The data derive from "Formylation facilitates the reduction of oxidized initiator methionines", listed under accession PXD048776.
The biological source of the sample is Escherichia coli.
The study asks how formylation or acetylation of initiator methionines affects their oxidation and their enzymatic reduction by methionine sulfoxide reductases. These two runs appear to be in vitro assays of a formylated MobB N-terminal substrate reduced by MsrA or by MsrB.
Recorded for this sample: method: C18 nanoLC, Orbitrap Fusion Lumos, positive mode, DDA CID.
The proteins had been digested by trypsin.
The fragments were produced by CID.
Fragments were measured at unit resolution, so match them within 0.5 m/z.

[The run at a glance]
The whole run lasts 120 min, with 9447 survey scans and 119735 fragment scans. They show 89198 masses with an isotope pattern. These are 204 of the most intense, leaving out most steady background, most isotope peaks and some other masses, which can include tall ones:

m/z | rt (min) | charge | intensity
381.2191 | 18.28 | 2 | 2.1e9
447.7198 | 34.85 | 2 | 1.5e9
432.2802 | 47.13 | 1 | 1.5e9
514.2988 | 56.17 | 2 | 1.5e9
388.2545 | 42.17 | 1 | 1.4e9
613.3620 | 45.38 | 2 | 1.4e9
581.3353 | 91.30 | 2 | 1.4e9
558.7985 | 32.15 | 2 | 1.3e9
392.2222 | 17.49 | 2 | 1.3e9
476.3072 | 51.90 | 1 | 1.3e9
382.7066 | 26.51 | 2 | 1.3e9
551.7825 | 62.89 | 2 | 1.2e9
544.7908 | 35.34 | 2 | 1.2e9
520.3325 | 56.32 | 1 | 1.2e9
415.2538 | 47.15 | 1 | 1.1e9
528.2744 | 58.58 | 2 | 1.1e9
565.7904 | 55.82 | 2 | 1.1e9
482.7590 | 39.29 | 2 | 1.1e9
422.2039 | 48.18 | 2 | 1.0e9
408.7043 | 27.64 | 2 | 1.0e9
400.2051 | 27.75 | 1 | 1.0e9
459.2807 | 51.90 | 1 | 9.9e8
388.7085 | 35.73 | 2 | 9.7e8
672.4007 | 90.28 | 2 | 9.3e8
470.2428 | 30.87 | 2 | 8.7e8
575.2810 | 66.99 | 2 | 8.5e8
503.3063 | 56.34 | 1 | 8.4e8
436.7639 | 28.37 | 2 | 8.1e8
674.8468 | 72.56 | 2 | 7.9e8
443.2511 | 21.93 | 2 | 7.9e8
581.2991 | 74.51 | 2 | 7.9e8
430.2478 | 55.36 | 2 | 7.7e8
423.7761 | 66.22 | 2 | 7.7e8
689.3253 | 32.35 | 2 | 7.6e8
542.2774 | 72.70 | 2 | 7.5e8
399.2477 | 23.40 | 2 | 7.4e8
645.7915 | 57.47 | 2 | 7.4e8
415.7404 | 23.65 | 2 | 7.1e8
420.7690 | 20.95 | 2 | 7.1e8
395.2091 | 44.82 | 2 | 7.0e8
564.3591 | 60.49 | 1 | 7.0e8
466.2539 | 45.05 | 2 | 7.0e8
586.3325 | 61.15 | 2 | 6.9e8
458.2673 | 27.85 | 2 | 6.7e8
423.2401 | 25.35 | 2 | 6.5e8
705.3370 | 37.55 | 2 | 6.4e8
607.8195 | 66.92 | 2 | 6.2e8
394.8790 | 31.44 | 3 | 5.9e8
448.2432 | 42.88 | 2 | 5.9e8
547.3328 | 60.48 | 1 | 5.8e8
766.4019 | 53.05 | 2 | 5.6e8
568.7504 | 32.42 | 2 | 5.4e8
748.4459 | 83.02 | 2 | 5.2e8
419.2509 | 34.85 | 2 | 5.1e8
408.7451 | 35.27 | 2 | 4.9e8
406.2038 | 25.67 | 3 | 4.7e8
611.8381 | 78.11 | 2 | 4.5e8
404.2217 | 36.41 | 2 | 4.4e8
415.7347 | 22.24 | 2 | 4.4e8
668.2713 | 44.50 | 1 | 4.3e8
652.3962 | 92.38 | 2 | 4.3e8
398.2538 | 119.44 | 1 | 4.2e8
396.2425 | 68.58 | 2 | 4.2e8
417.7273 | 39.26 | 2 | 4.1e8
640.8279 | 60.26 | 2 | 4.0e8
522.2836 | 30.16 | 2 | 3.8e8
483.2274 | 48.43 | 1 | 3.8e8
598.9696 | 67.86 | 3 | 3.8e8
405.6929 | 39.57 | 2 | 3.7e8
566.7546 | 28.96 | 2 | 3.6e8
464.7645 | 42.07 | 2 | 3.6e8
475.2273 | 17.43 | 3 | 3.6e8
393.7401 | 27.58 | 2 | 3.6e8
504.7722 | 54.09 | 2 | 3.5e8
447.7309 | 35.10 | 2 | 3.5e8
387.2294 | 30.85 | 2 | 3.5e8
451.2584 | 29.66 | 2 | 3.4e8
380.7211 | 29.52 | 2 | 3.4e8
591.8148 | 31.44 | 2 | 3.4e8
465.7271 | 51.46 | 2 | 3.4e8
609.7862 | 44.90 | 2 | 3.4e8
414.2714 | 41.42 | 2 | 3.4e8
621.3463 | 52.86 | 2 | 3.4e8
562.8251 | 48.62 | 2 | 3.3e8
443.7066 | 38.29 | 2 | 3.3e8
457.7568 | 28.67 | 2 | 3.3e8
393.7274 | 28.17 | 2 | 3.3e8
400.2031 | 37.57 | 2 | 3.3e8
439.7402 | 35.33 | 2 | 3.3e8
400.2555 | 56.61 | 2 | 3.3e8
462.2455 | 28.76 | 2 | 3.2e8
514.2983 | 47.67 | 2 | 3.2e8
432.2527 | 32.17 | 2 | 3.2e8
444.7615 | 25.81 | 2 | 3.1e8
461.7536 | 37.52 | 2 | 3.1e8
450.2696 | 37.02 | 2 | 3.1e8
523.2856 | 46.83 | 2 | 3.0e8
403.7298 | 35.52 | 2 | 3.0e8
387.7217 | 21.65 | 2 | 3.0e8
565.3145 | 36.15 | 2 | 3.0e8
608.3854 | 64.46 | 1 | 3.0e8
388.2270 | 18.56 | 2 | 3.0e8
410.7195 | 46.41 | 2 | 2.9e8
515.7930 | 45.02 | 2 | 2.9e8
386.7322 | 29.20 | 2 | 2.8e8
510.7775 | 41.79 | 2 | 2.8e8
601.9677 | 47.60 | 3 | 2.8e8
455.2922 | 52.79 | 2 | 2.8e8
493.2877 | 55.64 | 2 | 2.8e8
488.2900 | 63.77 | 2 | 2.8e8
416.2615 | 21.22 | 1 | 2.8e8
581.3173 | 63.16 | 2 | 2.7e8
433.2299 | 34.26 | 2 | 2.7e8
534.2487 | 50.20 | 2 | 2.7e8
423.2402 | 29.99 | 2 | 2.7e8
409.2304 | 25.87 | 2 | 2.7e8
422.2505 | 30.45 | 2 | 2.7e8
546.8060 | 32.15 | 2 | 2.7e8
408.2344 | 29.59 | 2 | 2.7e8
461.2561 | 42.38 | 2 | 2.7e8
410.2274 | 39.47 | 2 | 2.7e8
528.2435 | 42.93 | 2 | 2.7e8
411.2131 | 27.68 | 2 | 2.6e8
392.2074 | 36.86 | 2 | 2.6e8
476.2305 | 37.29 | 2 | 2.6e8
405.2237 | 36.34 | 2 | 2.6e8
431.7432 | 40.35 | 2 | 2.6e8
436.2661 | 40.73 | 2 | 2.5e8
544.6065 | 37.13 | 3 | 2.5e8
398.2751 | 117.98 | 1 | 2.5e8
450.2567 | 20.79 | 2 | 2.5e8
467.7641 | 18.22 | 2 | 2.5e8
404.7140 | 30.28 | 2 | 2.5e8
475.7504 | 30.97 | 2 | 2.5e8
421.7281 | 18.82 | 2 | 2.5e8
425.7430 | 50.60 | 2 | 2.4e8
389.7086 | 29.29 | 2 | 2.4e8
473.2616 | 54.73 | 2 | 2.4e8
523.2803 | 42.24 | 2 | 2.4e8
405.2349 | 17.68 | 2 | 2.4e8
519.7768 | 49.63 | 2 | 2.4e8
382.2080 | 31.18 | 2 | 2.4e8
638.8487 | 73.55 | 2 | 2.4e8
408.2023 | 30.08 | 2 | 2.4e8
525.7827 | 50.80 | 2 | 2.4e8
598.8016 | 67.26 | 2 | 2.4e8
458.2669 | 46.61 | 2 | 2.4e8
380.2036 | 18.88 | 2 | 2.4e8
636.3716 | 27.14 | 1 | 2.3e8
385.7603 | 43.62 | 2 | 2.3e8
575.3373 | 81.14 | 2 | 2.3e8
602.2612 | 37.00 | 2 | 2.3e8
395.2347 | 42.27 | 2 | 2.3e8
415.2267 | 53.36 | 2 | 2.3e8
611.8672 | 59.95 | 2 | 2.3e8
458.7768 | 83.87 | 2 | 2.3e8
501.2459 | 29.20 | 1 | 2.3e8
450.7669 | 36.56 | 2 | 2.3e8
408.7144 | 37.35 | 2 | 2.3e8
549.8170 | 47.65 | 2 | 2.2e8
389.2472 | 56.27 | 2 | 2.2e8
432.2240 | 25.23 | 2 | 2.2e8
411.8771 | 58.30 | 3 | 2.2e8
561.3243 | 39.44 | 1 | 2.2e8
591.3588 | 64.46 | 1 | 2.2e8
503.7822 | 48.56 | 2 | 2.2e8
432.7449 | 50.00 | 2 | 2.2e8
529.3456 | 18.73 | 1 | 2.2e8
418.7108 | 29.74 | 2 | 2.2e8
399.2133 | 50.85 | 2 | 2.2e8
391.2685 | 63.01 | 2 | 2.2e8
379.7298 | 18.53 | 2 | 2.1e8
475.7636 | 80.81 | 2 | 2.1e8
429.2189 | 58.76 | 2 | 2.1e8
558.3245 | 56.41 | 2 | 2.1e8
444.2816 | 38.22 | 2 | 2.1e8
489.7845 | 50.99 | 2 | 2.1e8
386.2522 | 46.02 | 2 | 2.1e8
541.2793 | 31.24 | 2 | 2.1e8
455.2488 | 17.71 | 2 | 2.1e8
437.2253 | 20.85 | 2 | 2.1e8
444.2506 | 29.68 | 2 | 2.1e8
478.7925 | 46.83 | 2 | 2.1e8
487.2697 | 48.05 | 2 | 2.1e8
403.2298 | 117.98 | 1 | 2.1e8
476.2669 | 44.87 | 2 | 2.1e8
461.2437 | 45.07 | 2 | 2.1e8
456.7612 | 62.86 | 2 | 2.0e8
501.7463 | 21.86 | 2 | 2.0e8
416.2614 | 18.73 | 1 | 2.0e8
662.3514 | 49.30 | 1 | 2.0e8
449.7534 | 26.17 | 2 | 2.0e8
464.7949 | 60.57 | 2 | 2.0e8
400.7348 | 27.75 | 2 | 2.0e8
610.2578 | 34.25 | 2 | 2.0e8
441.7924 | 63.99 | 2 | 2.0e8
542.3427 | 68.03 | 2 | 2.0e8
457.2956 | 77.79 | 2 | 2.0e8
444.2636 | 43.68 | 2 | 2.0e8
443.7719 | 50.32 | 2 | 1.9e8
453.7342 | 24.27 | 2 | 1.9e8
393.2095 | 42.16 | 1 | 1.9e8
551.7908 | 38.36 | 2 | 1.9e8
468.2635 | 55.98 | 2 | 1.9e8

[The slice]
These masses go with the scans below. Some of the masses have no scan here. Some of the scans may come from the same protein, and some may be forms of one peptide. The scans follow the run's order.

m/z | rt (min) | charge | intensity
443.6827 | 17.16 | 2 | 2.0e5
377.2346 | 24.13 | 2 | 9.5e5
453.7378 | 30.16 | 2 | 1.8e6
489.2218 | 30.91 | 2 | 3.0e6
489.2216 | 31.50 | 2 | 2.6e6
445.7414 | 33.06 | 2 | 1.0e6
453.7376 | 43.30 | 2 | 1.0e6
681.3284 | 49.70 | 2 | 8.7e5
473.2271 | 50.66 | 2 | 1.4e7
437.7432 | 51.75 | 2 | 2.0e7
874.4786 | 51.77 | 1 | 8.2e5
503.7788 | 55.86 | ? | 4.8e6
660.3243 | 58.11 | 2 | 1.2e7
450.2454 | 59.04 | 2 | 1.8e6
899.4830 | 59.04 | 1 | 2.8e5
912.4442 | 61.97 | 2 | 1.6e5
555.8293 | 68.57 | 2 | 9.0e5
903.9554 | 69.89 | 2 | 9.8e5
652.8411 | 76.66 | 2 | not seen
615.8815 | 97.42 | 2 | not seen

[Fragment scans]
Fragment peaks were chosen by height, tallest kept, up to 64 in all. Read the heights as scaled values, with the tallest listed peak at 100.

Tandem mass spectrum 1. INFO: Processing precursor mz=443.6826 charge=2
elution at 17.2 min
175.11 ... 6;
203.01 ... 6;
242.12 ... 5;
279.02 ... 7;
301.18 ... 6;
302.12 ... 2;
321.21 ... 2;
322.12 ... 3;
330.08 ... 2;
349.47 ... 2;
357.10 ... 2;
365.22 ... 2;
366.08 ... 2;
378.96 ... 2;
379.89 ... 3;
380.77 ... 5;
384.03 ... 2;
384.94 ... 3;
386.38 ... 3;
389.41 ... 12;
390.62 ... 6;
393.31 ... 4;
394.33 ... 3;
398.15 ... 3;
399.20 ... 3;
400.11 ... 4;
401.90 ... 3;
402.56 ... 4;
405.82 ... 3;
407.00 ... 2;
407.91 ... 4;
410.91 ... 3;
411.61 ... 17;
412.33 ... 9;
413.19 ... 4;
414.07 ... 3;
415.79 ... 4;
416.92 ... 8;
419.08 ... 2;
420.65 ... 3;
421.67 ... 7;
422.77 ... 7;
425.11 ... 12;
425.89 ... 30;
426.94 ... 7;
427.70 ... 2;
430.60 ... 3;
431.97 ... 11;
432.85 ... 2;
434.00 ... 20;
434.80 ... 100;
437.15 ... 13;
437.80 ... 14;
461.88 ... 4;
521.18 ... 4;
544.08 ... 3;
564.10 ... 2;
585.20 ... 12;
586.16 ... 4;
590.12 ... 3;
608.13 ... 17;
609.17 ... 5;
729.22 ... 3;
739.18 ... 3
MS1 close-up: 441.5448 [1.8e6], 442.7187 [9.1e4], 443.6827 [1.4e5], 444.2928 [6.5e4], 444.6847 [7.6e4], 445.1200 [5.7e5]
Likeliest peptide: M[+15.9949]MSQAM[+15.9949]R (prob. 90%); else MM[+15.9949]SQAM[+15.9949]R (prob. 10%)
The doubt is over which residue is modified.
Source protein: Protein RecA (recA, P0A7G8)
Explained peaks, assuming the first:
175.11	y1
279.02	b2
322.12	y2
366.08	b3
434.80	precursor-H2O 2+
521.18	y4
608.13	y5
609.17	y5 13C
739.18	y6

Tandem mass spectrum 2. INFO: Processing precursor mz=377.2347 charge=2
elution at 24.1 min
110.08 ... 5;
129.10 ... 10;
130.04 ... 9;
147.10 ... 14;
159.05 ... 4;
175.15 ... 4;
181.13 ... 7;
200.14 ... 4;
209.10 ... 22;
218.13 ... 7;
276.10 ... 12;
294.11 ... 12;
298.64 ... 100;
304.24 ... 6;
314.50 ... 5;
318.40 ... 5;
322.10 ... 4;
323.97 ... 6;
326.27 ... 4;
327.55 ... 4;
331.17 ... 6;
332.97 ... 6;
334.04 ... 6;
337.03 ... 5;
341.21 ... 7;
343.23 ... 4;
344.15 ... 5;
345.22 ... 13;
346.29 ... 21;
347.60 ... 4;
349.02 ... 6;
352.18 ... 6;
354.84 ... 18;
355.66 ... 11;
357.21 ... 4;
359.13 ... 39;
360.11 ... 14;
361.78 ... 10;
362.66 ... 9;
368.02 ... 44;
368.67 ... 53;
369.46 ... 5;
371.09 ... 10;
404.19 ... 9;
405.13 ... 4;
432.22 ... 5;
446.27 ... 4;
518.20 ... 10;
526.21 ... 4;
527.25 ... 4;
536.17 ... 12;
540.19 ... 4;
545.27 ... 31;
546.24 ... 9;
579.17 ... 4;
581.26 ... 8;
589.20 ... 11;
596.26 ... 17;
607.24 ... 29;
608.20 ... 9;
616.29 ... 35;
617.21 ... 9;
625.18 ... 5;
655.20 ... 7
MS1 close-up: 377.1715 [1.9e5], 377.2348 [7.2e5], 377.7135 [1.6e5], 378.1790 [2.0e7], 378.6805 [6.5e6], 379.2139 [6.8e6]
Likeliest peptide: HALTLAK (prob. 99%)
Source protein: tRNA-specific adenosine deaminase (tadA, P68398)
Explained peaks:
129.10	y1-H2O
147.10	y1
200.14	y2-H2O
209.10	b2
218.13	y2
294.11	a3
322.10	b3
331.17	y3
368.02	precursor-H2O 2+
432.22	y4
518.20	b5-H2O
527.25	y5-H2O
536.17	b5
545.27	y5
546.24	y5 13C
589.20	b6-H2O
607.24	b6
608.20	b6 13C
616.29	y6
617.21	y6 13C

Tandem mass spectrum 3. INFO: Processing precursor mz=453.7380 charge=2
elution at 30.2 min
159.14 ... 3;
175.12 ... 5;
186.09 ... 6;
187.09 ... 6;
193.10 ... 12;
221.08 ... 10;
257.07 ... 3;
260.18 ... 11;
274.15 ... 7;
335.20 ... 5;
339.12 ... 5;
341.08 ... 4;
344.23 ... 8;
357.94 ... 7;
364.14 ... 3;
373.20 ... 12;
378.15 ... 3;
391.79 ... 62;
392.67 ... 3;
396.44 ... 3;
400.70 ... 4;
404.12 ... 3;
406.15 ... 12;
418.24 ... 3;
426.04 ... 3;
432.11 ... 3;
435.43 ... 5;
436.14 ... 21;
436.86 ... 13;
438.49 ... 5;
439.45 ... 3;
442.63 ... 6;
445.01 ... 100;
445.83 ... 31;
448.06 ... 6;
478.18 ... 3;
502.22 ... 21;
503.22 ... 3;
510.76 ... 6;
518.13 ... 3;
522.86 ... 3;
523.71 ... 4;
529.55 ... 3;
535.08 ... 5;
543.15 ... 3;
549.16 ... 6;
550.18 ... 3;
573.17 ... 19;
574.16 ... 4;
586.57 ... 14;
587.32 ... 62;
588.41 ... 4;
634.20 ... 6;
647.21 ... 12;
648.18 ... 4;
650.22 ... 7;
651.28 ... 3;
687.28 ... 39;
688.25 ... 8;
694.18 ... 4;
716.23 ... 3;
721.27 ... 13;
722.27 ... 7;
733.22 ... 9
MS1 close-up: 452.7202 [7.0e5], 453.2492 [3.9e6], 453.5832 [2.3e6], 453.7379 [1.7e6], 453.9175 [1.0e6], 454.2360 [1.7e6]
Likeliest peptide: ANATAW[+31.9898]LK (prob. 70%)
Source protein: Protein RecA (recA, P0A7G8), if the peptide is right
Explained peaks:
186.09	b2
257.07	b3
260.18	y2
341.08	b4-NH3
445.01	precursor-H2O 2+
478.18	y3
549.16	y4
647.21	b6
648.18	b6 13C
650.22	y5
651.28	y5 13C
721.27	y6
722.27	y6 13C

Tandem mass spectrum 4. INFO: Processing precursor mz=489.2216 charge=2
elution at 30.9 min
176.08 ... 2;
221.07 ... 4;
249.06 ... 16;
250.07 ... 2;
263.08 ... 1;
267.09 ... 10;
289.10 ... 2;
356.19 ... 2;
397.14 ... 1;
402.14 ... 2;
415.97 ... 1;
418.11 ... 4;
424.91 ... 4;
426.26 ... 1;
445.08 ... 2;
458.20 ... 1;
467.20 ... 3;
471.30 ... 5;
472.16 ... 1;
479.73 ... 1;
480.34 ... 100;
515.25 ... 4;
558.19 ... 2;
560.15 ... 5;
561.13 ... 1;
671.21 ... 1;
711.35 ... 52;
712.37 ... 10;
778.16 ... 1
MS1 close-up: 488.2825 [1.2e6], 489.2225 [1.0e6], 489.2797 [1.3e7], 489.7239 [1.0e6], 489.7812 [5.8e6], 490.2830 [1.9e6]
Likeliest peptide: AGAW[+31.9898]YSYK (prob. 70%)
Source protein: Protein RecA (recA, P0A7G8), if the peptide is right
Explained peaks:
418.11	b4
480.34	precursor-H2O 2+
560.15	y4
561.13	y4 13C

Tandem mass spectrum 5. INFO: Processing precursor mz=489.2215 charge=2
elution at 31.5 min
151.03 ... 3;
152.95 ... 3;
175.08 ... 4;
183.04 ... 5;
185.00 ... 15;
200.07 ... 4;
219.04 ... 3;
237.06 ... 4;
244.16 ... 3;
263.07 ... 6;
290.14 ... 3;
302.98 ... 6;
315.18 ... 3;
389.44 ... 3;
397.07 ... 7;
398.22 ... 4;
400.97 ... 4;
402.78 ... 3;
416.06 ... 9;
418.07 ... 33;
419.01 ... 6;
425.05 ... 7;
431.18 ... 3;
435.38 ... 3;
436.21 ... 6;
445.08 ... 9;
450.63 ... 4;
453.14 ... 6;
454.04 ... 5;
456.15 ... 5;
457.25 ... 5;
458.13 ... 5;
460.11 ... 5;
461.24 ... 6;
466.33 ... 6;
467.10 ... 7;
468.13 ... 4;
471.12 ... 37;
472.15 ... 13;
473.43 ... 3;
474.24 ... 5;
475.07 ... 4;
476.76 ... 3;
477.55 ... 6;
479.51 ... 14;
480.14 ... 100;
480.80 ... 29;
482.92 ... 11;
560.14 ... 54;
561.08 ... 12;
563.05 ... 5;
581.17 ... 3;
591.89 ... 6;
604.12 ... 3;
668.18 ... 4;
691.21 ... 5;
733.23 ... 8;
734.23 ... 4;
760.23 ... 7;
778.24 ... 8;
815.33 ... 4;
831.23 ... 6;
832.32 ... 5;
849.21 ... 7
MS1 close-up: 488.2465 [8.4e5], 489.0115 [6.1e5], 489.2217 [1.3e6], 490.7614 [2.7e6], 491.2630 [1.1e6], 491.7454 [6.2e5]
Likeliest peptide: AGAW[+31.9898]YSYK (prob. 90%)
Source protein: Protein RecA (recA, P0A7G8)
Explained peaks:
200.07	b3
397.07	y3
416.06	y6-H2O 2+
418.07	b4
419.01	b4 13C
445.08	y7-H2O 2+ or y7-NH3 2+
480.14	precursor-H2O 2+
560.14	y4
561.08	y4 13C
563.05	b5-H2O
581.17	b5
668.18	b6
760.23	y5-H2O
778.24	y5
849.21	y6

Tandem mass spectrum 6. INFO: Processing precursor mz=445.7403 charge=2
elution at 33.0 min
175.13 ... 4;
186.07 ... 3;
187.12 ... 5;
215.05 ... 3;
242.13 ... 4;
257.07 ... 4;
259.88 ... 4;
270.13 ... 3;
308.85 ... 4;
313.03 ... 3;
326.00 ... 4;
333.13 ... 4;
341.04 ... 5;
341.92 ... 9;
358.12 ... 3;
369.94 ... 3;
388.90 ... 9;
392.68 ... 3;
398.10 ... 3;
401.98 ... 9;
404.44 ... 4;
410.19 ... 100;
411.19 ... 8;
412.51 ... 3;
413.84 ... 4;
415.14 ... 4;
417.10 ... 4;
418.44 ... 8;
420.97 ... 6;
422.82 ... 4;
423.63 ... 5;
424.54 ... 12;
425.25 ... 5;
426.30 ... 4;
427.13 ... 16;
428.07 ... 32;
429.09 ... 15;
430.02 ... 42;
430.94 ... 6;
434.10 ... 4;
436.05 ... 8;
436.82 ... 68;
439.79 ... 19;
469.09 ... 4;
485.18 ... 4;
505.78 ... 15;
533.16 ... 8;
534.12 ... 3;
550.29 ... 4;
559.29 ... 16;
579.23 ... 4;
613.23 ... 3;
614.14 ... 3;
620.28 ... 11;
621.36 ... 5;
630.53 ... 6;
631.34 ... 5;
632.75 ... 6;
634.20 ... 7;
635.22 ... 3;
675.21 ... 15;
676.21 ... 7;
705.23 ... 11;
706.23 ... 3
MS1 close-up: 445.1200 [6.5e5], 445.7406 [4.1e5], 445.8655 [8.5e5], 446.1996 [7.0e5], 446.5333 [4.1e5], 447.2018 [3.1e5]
Likeliest peptide: ANATAW[+15.9949]LK (prob. 70%)
Source protein: Protein RecA (recA, P0A7G8), if the peptide is right
Explained peaks:
186.07	b2
257.07	b3
341.04	b4-NH3
358.12	b4
410.19	y7 2+
436.82	precursor-H2O 2+
533.16	y4
534.12	y4 13C
613.23	b6-H2O
614.14	b6-NH3
634.20	y5
635.22	y5 13C
705.23	y6
706.23	y6 13C

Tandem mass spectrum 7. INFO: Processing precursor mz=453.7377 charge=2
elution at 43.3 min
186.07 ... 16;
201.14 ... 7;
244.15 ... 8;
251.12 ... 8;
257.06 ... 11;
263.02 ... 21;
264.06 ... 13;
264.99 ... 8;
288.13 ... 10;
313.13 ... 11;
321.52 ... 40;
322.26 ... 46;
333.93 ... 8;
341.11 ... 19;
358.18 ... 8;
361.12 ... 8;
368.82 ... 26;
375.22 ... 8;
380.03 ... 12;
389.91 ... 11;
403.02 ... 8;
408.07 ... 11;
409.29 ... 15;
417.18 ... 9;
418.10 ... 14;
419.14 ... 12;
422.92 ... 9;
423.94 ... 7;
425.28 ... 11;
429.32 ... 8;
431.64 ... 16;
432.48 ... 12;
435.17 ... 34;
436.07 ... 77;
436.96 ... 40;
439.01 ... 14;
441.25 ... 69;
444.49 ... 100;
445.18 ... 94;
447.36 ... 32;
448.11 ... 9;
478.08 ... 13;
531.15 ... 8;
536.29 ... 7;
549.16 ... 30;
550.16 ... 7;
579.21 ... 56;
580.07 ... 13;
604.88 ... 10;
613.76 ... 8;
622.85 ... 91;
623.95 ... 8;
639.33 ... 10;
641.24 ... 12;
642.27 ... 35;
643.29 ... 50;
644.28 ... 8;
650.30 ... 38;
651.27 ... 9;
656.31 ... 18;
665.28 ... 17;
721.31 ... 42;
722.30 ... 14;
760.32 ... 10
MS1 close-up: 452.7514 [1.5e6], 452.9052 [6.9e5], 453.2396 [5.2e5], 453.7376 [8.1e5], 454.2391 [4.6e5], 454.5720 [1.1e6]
Likeliest peptide: ANATAW[+31.9898]LK (prob. 90%)
Source protein: Protein RecA (recA, P0A7G8)
Explained peaks:
186.07	b2
257.06	b3
341.11	b4-NH3
358.18	b4
361.12	y6 2+
429.32	b5
444.49	precursor-H2O 2+
478.08	y3
531.15	y4-H2O
549.16	y4
550.16	y4 13C
650.30	y5
651.27	y5 13C
721.31	y6
722.30	y6 13C
760.32	b7

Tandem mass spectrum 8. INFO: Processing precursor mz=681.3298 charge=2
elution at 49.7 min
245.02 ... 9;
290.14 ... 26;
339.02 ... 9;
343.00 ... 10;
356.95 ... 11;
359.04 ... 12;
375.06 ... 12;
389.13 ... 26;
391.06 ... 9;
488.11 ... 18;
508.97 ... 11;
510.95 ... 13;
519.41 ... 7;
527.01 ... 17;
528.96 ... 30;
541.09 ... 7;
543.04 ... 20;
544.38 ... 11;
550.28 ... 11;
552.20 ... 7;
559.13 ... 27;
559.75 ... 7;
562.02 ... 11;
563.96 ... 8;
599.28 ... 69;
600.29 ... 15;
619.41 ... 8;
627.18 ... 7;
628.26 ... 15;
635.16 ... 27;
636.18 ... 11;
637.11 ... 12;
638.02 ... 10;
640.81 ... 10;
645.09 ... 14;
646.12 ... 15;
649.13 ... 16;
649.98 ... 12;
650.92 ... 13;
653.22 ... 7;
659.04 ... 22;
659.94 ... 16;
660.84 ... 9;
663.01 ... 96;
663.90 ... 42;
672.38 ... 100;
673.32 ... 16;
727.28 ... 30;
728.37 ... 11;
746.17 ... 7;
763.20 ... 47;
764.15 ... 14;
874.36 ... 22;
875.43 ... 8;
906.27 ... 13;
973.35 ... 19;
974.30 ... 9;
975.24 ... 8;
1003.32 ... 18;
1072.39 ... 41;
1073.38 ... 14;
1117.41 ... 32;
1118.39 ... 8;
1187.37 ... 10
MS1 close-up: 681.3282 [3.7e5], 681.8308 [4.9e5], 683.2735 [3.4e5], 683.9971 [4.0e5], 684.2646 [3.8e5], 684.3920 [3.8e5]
Likeliest peptide: [+26.0157]-AFNEM[+15.9949]QPIVDR (prob. 85%)
Source protein: Small ribosomal subunit protein bS20 (rpsT, P0A7U9)
Explained peaks:
245.02	b2
290.14	y2
359.04	b3
389.13	y3
488.11	b4
559.75	y9 2+
599.28	y5
600.29	y5 13C
635.16	b5
636.18	b5 13C
672.38	precursor-H2O 2+
727.28	y6
728.37	y6 13C
746.17	b6-NH3
763.20	b6
764.15	b6 13C
874.36	y7
875.43	y7 13C
973.35	b8
974.30	b8 13C
1003.32	y8
1072.39	b9
1073.38	b9 13C
1117.41	y9
1118.39	y9 13C
1187.37	b10

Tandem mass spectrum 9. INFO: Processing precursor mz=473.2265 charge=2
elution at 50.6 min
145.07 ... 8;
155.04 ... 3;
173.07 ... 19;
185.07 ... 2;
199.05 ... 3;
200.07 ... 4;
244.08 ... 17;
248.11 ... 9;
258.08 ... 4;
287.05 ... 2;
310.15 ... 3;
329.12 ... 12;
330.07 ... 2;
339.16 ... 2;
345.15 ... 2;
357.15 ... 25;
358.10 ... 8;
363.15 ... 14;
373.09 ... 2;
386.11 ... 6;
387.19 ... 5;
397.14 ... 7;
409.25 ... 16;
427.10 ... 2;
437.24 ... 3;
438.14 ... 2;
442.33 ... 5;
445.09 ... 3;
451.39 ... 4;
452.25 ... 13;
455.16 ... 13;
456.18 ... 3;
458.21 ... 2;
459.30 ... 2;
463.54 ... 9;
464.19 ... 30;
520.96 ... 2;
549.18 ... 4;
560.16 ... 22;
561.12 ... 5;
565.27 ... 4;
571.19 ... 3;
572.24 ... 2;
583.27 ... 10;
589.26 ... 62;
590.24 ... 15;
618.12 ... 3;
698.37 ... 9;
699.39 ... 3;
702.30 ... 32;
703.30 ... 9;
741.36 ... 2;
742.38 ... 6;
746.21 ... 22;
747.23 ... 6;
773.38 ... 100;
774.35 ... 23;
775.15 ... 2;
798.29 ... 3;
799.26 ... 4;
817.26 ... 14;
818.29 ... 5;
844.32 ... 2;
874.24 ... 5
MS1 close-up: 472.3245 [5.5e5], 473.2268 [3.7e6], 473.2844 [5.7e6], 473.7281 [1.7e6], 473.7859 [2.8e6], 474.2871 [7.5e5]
Relative to scan 5, the neutral mass is about 31.99 Da lighter. The peaks in common include that scan's b3, y3 and y4. Moved by the same mass: that scan's b4 to 386.11, b5 to 549.18, y5 to 746.21, y6 to 817.26.
Likeliest peptide: AGAWYSYK (prob. 99%)
Source protein: Protein RecA (recA, P0A7G8)
Explained peaks:
200.07	b3
310.15	y2
386.11	b4
397.14	y3
409.25	y6 2+
464.19	precursor-H2O 2+
549.18	b5
560.16	y4
561.12	y4 13C
618.12	b6-H2O
746.21	y5
747.23	y5 13C
817.26	y6
818.29	y6 13C
874.24	y7

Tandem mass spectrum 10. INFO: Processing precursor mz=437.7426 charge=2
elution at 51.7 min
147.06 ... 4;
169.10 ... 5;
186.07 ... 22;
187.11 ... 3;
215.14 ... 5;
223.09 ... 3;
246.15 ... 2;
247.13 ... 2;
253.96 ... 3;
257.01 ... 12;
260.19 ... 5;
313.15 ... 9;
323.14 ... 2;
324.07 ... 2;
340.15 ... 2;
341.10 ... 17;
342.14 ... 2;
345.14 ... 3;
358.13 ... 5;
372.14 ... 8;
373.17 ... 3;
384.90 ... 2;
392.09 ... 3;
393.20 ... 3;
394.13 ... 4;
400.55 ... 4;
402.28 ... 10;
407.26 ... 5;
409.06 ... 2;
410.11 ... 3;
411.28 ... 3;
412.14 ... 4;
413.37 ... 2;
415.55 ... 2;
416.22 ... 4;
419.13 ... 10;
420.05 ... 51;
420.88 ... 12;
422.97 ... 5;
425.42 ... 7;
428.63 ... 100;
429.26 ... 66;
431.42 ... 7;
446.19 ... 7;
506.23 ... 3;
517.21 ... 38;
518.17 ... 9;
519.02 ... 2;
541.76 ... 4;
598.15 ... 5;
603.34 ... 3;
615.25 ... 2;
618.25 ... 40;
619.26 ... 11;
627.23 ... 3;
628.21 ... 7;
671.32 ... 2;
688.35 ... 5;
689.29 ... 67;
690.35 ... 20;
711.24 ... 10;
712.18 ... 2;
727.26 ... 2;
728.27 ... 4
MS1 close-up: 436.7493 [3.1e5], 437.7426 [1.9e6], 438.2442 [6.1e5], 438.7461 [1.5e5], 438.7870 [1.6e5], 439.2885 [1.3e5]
Compared with scan 7, the neutral mass is about 31.99 Da lighter. The peaks in common include that scan's b2, b3 and b4. Shifted by that mass: scan 7's b7 to 728.27, y3 to 446.19, y4 to 517.21, y5 to 618.25, y6 to 689.29.
Likeliest peptide: ANATAWLK (prob. 99%)
Source protein: Protein RecA (recA, P0A7G8)
Explained peaks:
147.06	y1
186.07	b2
257.01	b3
260.19	y2
340.15	b4-H2O
341.10	b4-NH3
358.13	b4
402.28	y7 2+
412.14	b5-NH3
428.63	precursor-H2O 2+
446.19	y3
517.21	y4
518.17	y4 13C
598.15	b6-NH3
615.25	b6
618.25	y5
619.26	y5 13C
671.32	y6-H2O
689.29	y6
690.35	y6 13C
711.24	b7-NH3
712.18	b7-NH3 13C
728.27	b7

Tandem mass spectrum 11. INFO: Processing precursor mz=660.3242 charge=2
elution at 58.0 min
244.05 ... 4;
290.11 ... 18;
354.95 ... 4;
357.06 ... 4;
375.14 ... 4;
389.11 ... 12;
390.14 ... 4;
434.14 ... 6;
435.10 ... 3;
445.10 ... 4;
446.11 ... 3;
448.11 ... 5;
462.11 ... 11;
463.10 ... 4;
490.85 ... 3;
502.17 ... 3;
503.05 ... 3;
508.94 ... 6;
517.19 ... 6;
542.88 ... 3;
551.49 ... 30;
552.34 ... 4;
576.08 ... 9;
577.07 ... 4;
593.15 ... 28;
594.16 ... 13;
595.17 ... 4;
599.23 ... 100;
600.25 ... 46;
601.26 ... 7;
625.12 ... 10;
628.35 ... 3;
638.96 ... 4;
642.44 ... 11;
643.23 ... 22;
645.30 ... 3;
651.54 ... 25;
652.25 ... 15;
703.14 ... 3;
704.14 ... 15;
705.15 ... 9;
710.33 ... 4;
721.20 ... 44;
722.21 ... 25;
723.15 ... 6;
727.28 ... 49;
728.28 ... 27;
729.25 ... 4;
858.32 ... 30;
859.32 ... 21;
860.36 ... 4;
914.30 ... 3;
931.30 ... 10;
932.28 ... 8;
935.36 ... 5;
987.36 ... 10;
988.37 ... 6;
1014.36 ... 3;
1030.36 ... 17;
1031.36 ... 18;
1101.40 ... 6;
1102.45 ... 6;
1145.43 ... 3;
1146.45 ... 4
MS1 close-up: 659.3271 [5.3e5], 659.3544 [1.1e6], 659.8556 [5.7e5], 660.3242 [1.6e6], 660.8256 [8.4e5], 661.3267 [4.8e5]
Compared with scan 8, the neutral mass is about 42.01 Da lighter. Recurring here: that scan's y2, y3, y5 and y6. Shifted by that mass: scan 8's b5 to 593.15, b6 to 721.20, b8 to 931.30, b9 to 1030.36, b10 to 1145.43.
Likeliest peptide: AFNEMQPIVDR (prob. 99%)
Source protein: Small ribosomal subunit protein bS20 (rpsT, P0A7U9)
Explained peaks:
290.11	y2
389.11	y3
390.14	y3 13C
434.14	a4
445.10	b4-NH3
462.11	b4
463.10	b4 13C
502.17	y4
551.49	y9 2+
576.08	b5-NH3
577.07	b5-NH3 13C
593.15	b5
594.16	b5 13C
599.23	y5
600.25	y5 13C
651.54	precursor-H2O 2+
703.14	b6-H2O
704.14	b6-NH3
705.15	b6-NH3 13C
710.33	y6-NH3
721.20	b6
722.21	b6 13C
727.28	y6
728.28	y6 13C
858.32	y7
859.32	y7 13C
914.30	b8-NH3
931.30	b8
987.36	y8
988.37	y8 13C
1030.36	b9
1101.40	y9
1145.43	b10

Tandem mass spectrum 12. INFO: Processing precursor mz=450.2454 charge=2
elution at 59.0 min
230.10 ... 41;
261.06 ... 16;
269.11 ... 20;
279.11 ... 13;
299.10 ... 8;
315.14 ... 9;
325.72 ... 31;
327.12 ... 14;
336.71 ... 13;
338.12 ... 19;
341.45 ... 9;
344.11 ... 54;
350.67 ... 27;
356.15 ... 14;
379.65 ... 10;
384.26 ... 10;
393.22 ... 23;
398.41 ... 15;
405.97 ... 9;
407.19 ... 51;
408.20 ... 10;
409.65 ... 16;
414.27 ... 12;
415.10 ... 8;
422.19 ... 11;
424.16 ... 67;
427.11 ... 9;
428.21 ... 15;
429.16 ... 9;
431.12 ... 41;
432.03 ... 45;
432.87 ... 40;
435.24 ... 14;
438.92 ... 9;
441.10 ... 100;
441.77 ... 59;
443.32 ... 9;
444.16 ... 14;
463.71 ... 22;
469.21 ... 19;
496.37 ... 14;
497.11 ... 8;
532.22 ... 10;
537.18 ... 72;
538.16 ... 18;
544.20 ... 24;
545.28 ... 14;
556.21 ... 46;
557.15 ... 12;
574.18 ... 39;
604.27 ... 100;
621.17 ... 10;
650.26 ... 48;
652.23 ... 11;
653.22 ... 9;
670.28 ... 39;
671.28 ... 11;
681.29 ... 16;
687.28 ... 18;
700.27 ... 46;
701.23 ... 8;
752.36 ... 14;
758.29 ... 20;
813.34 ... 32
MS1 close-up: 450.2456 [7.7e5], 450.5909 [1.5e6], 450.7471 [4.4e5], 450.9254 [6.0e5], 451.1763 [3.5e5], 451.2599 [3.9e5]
Likeliest peptide: ELLLSNPN (prob. 95%)
Source protein: Protein RecA (recA, P0A7G8)
Explained peaks:
230.10	y2
338.12	b3-H2O
344.11	y3
356.15	b3
431.12	y4
441.10	precursor-H2O 2+
469.21	b4
544.20	y5
556.21	b5
557.15	b5 13C
670.28	b6
671.28	b6 13C
752.36	y7-H2O

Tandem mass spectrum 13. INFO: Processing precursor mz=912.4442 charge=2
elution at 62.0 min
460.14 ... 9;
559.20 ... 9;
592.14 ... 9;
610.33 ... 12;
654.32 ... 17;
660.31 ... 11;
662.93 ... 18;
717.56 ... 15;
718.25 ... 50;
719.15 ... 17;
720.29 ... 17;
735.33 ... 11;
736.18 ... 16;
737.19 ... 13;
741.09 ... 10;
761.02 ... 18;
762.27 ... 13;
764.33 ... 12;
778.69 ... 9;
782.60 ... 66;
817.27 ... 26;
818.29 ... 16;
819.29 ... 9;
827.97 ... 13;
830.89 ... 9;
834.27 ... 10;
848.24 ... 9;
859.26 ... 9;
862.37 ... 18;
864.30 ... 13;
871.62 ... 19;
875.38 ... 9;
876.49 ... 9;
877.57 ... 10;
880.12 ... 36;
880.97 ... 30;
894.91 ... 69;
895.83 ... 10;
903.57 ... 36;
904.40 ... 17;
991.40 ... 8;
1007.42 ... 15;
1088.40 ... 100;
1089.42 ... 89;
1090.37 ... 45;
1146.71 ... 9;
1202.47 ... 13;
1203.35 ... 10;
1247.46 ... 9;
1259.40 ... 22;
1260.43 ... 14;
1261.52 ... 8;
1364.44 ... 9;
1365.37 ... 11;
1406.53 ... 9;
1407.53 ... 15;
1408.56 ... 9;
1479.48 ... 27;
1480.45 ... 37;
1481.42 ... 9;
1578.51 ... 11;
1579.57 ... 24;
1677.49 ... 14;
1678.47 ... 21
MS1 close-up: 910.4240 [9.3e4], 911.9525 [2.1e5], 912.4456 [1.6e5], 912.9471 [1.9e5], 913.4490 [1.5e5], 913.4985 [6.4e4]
Likeliest peptide: IGVM[+15.9949]FGN[+0.9840]PETTTGGNALK (prob. 80%)
Source protein: Protein RecA (recA, P0A7G8), if the peptide is right
Explained peaks:
559.20	y6
660.31	y7
718.25	b7-H2O
736.18	b7
862.37	y9
903.57	precursor-H2O 2+
991.40	y10
1088.40	y11
1247.46	b12-H2O
1407.53	y14
1408.56	y14 13C
1677.49	b17

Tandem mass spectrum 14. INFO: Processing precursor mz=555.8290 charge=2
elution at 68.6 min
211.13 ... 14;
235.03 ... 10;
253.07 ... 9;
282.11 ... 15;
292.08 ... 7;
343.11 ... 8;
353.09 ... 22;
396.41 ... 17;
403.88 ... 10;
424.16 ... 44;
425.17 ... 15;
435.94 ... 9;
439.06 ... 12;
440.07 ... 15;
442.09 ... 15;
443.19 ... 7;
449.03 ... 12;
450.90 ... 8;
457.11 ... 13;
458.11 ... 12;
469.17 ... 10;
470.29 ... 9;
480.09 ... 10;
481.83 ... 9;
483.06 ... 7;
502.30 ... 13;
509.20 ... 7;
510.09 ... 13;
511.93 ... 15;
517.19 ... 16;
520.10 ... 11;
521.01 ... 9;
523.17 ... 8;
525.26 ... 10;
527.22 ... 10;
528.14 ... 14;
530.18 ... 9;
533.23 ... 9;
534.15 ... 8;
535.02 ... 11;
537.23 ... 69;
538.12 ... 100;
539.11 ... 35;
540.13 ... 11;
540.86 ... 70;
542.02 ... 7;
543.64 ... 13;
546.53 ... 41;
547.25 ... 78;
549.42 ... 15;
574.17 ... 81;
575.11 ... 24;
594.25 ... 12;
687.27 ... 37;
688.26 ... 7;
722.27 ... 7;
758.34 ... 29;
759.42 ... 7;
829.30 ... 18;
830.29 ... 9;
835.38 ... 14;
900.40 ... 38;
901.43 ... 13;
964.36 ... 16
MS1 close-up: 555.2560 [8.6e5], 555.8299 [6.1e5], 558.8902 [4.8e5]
Likeliest peptide: [+26.0157]-ALAAALGQIEK (prob. 85%)
Source protein: Protein RecA (recA, P0A7G8)
Explained peaks:
211.13	b2
282.11	b3
353.09	b4
424.16	b5
425.17	b5 13C
450.90	y9 2+
509.20	a6
517.19	y4
537.23	b6
546.53	precursor-H2O 2+
574.17	y5
575.11	y5 13C
594.25	b7
687.27	y6
688.26	y6 13C
722.27	b8
758.34	y7
759.42	y7 13C
829.30	y8
830.29	y8 13C
835.38	b9
900.40	y9
901.43	y9 13C
964.36	b10

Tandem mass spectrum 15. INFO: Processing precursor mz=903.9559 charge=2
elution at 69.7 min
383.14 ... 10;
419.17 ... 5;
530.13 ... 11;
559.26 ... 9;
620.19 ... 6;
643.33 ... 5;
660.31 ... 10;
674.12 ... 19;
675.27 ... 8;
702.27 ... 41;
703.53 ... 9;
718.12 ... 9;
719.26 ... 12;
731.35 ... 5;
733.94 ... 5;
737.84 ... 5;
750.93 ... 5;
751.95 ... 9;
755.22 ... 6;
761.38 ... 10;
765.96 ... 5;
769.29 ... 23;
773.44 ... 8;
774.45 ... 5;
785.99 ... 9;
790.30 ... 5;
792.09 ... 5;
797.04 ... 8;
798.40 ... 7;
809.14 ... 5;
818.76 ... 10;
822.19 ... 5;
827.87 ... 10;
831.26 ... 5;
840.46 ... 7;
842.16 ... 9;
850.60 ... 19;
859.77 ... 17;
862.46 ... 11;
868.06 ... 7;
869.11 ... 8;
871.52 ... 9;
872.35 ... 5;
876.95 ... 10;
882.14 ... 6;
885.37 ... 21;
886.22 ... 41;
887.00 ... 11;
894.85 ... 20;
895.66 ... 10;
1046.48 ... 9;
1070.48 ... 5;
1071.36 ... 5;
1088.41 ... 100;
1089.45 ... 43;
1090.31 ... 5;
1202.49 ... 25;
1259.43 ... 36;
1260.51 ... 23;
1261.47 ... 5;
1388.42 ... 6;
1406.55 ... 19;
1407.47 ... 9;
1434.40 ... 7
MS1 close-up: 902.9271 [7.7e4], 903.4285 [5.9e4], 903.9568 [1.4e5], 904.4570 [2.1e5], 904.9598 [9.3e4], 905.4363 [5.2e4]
Likeliest peptide: IGVMFGNPETTTGGNALK (prob. 99%)
Source protein: Protein RecA (recA, P0A7G8)
Explained peaks:
383.14	b4-H2O
530.13	b5-H2O
559.26	y6
643.33	y7-NH3
660.31	y7
702.27	b7-NH3
719.26	b7
761.38	y8
769.29	y15 2+
798.40	b8-H2O
818.76	y16 2+
862.46	y9
894.85	precursor-H2O 2+
1046.48	b10
1070.48	y11-H2O
1088.41	y11
1089.45	y11 13C
1202.49	y12
1259.43	y13
1260.51	y13 13C
1406.55	y14
1407.47	y14 13C

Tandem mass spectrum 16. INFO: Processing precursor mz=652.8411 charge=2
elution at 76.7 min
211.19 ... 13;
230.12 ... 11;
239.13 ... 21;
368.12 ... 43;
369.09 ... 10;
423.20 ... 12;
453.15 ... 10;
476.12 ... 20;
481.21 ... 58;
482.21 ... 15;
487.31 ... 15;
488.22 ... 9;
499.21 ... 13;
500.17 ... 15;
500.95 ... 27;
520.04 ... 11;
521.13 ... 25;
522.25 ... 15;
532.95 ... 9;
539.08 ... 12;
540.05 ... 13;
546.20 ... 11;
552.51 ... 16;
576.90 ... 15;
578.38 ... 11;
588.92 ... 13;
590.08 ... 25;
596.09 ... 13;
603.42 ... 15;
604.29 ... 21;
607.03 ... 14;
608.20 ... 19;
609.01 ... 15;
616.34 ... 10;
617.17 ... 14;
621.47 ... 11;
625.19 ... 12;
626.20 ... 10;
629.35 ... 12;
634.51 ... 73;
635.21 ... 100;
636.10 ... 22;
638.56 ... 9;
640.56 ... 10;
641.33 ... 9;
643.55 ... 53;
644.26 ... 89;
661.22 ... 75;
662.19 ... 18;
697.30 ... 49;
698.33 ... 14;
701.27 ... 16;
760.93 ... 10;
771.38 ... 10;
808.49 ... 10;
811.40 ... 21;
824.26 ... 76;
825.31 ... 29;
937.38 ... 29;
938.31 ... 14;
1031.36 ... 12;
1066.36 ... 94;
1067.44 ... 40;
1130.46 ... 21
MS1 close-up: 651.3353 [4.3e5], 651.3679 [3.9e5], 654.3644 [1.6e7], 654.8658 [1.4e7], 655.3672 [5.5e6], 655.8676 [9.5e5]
Likeliest peptide: [+26.0157]-IVEIYGPESSGK (prob. 35%)
Source protein: Protein RecA (recA, P0A7G8), if the peptide is right
Explained peaks:
239.13	b2
368.12	b3
369.09	b3 13C
453.15	a4
481.21	b4
482.21	b4 13C
604.29	y6
616.34	a5
643.55	precursor-H2O 2+
661.22	y7
662.19	y7 13C
701.27	b6
824.26	y8
825.31	y8 13C
937.38	y9
938.31	y9 13C
1066.36	y10
1067.44	y10 13C
1130.46	a11

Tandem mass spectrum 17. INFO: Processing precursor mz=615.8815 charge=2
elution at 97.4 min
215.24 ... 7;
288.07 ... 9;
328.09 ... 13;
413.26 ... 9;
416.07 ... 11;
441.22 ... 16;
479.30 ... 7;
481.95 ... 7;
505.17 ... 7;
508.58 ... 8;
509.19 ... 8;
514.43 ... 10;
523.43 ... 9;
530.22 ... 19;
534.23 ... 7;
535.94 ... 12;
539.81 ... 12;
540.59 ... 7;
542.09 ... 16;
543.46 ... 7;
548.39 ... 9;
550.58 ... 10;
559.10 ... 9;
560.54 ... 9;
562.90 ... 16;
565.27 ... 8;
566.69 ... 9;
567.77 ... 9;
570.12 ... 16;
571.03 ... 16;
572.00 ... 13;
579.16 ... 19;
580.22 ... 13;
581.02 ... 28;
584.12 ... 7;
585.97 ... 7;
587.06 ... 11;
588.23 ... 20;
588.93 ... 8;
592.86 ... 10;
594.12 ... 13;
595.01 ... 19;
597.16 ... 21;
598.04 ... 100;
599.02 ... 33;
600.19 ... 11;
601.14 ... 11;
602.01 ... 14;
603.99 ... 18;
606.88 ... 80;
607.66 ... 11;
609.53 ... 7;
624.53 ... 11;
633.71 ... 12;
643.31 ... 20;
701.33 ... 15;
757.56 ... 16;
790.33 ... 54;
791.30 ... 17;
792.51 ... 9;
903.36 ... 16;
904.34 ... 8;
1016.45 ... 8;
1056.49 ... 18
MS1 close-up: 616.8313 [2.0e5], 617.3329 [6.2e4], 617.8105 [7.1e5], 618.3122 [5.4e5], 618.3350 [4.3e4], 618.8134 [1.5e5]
Likeliest peptide: TLLIFINQIR (prob. 99%)
Source protein: Protein RecA (recA, P0A7G8)
Explained peaks:
288.07	y2
328.09	b3
413.26	a4
416.07	y3
441.22	b4
509.19	y8 2+
530.22	y4
565.27	y9 2+
588.23	b5
606.88	precursor-H2O 2+
643.31	y5
701.33	b6
790.33	y6
791.30	y6 13C
903.36	y7
904.34	y7 13C
1016.45	y8
1056.49	b9

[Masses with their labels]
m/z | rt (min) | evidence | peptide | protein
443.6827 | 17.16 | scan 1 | M[+15.9949]MSQAM[+15.9949]R (site uncertain) | recA
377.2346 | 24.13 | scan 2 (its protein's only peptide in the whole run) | HALTLAK | tadA (rests on one peptide)
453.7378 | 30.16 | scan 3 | ANATAW[+31.9898]LK (uncertain) | recA, if the peptide is right
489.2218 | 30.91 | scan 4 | AGAW[+31.9898]YSYK (uncertain) | recA, if the peptide is right
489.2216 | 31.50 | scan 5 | AGAW[+31.9898]YSYK | recA
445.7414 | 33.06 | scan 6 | ANATAW[+15.9949]LK (uncertain) | recA, if the peptide is right
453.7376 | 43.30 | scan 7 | ANATAW[+31.9898]LK | recA
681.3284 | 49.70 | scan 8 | [+26.0157]-AFNEM[+15.9949]QPIVDR | rpsT
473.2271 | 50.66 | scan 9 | AGAWYSYK | recA
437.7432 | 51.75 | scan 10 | ANATAWLK | recA
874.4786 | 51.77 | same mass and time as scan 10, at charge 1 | ANATAWLK | recA
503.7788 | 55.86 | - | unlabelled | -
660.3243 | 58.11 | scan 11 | AFNEMQPIVDR | rpsT
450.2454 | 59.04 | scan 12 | ELLLSNPN | recA
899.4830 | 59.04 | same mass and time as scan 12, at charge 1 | ELLLSNPN | recA
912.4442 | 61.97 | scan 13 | IGVM[+15.9949]FGN[+0.9840]PETTTGGNALK (uncertain) | recA, if the peptide is right
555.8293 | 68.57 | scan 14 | [+26.0157]-ALAAALGQIEK | recA
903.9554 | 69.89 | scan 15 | IGVMFGNPETTTGGNALK | recA
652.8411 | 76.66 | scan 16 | [+26.0157]-IVEIYGPESSGK (only a guess) | recA, if the peptide is right
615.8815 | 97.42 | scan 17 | TLLIFINQIR | recA

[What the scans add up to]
- Scans 1, 5, 7, 9, 10, 12, 14, 15 and 17: 7 peptides of Protein RecA (recA, P0A7G8). These scans cover residues 10-20, 171-177, 188-197, 200-217, 288-295, 304-311 and 326-333 of its 353 residues. Scans 3, 4, 6, 13 and 16 may belong here too.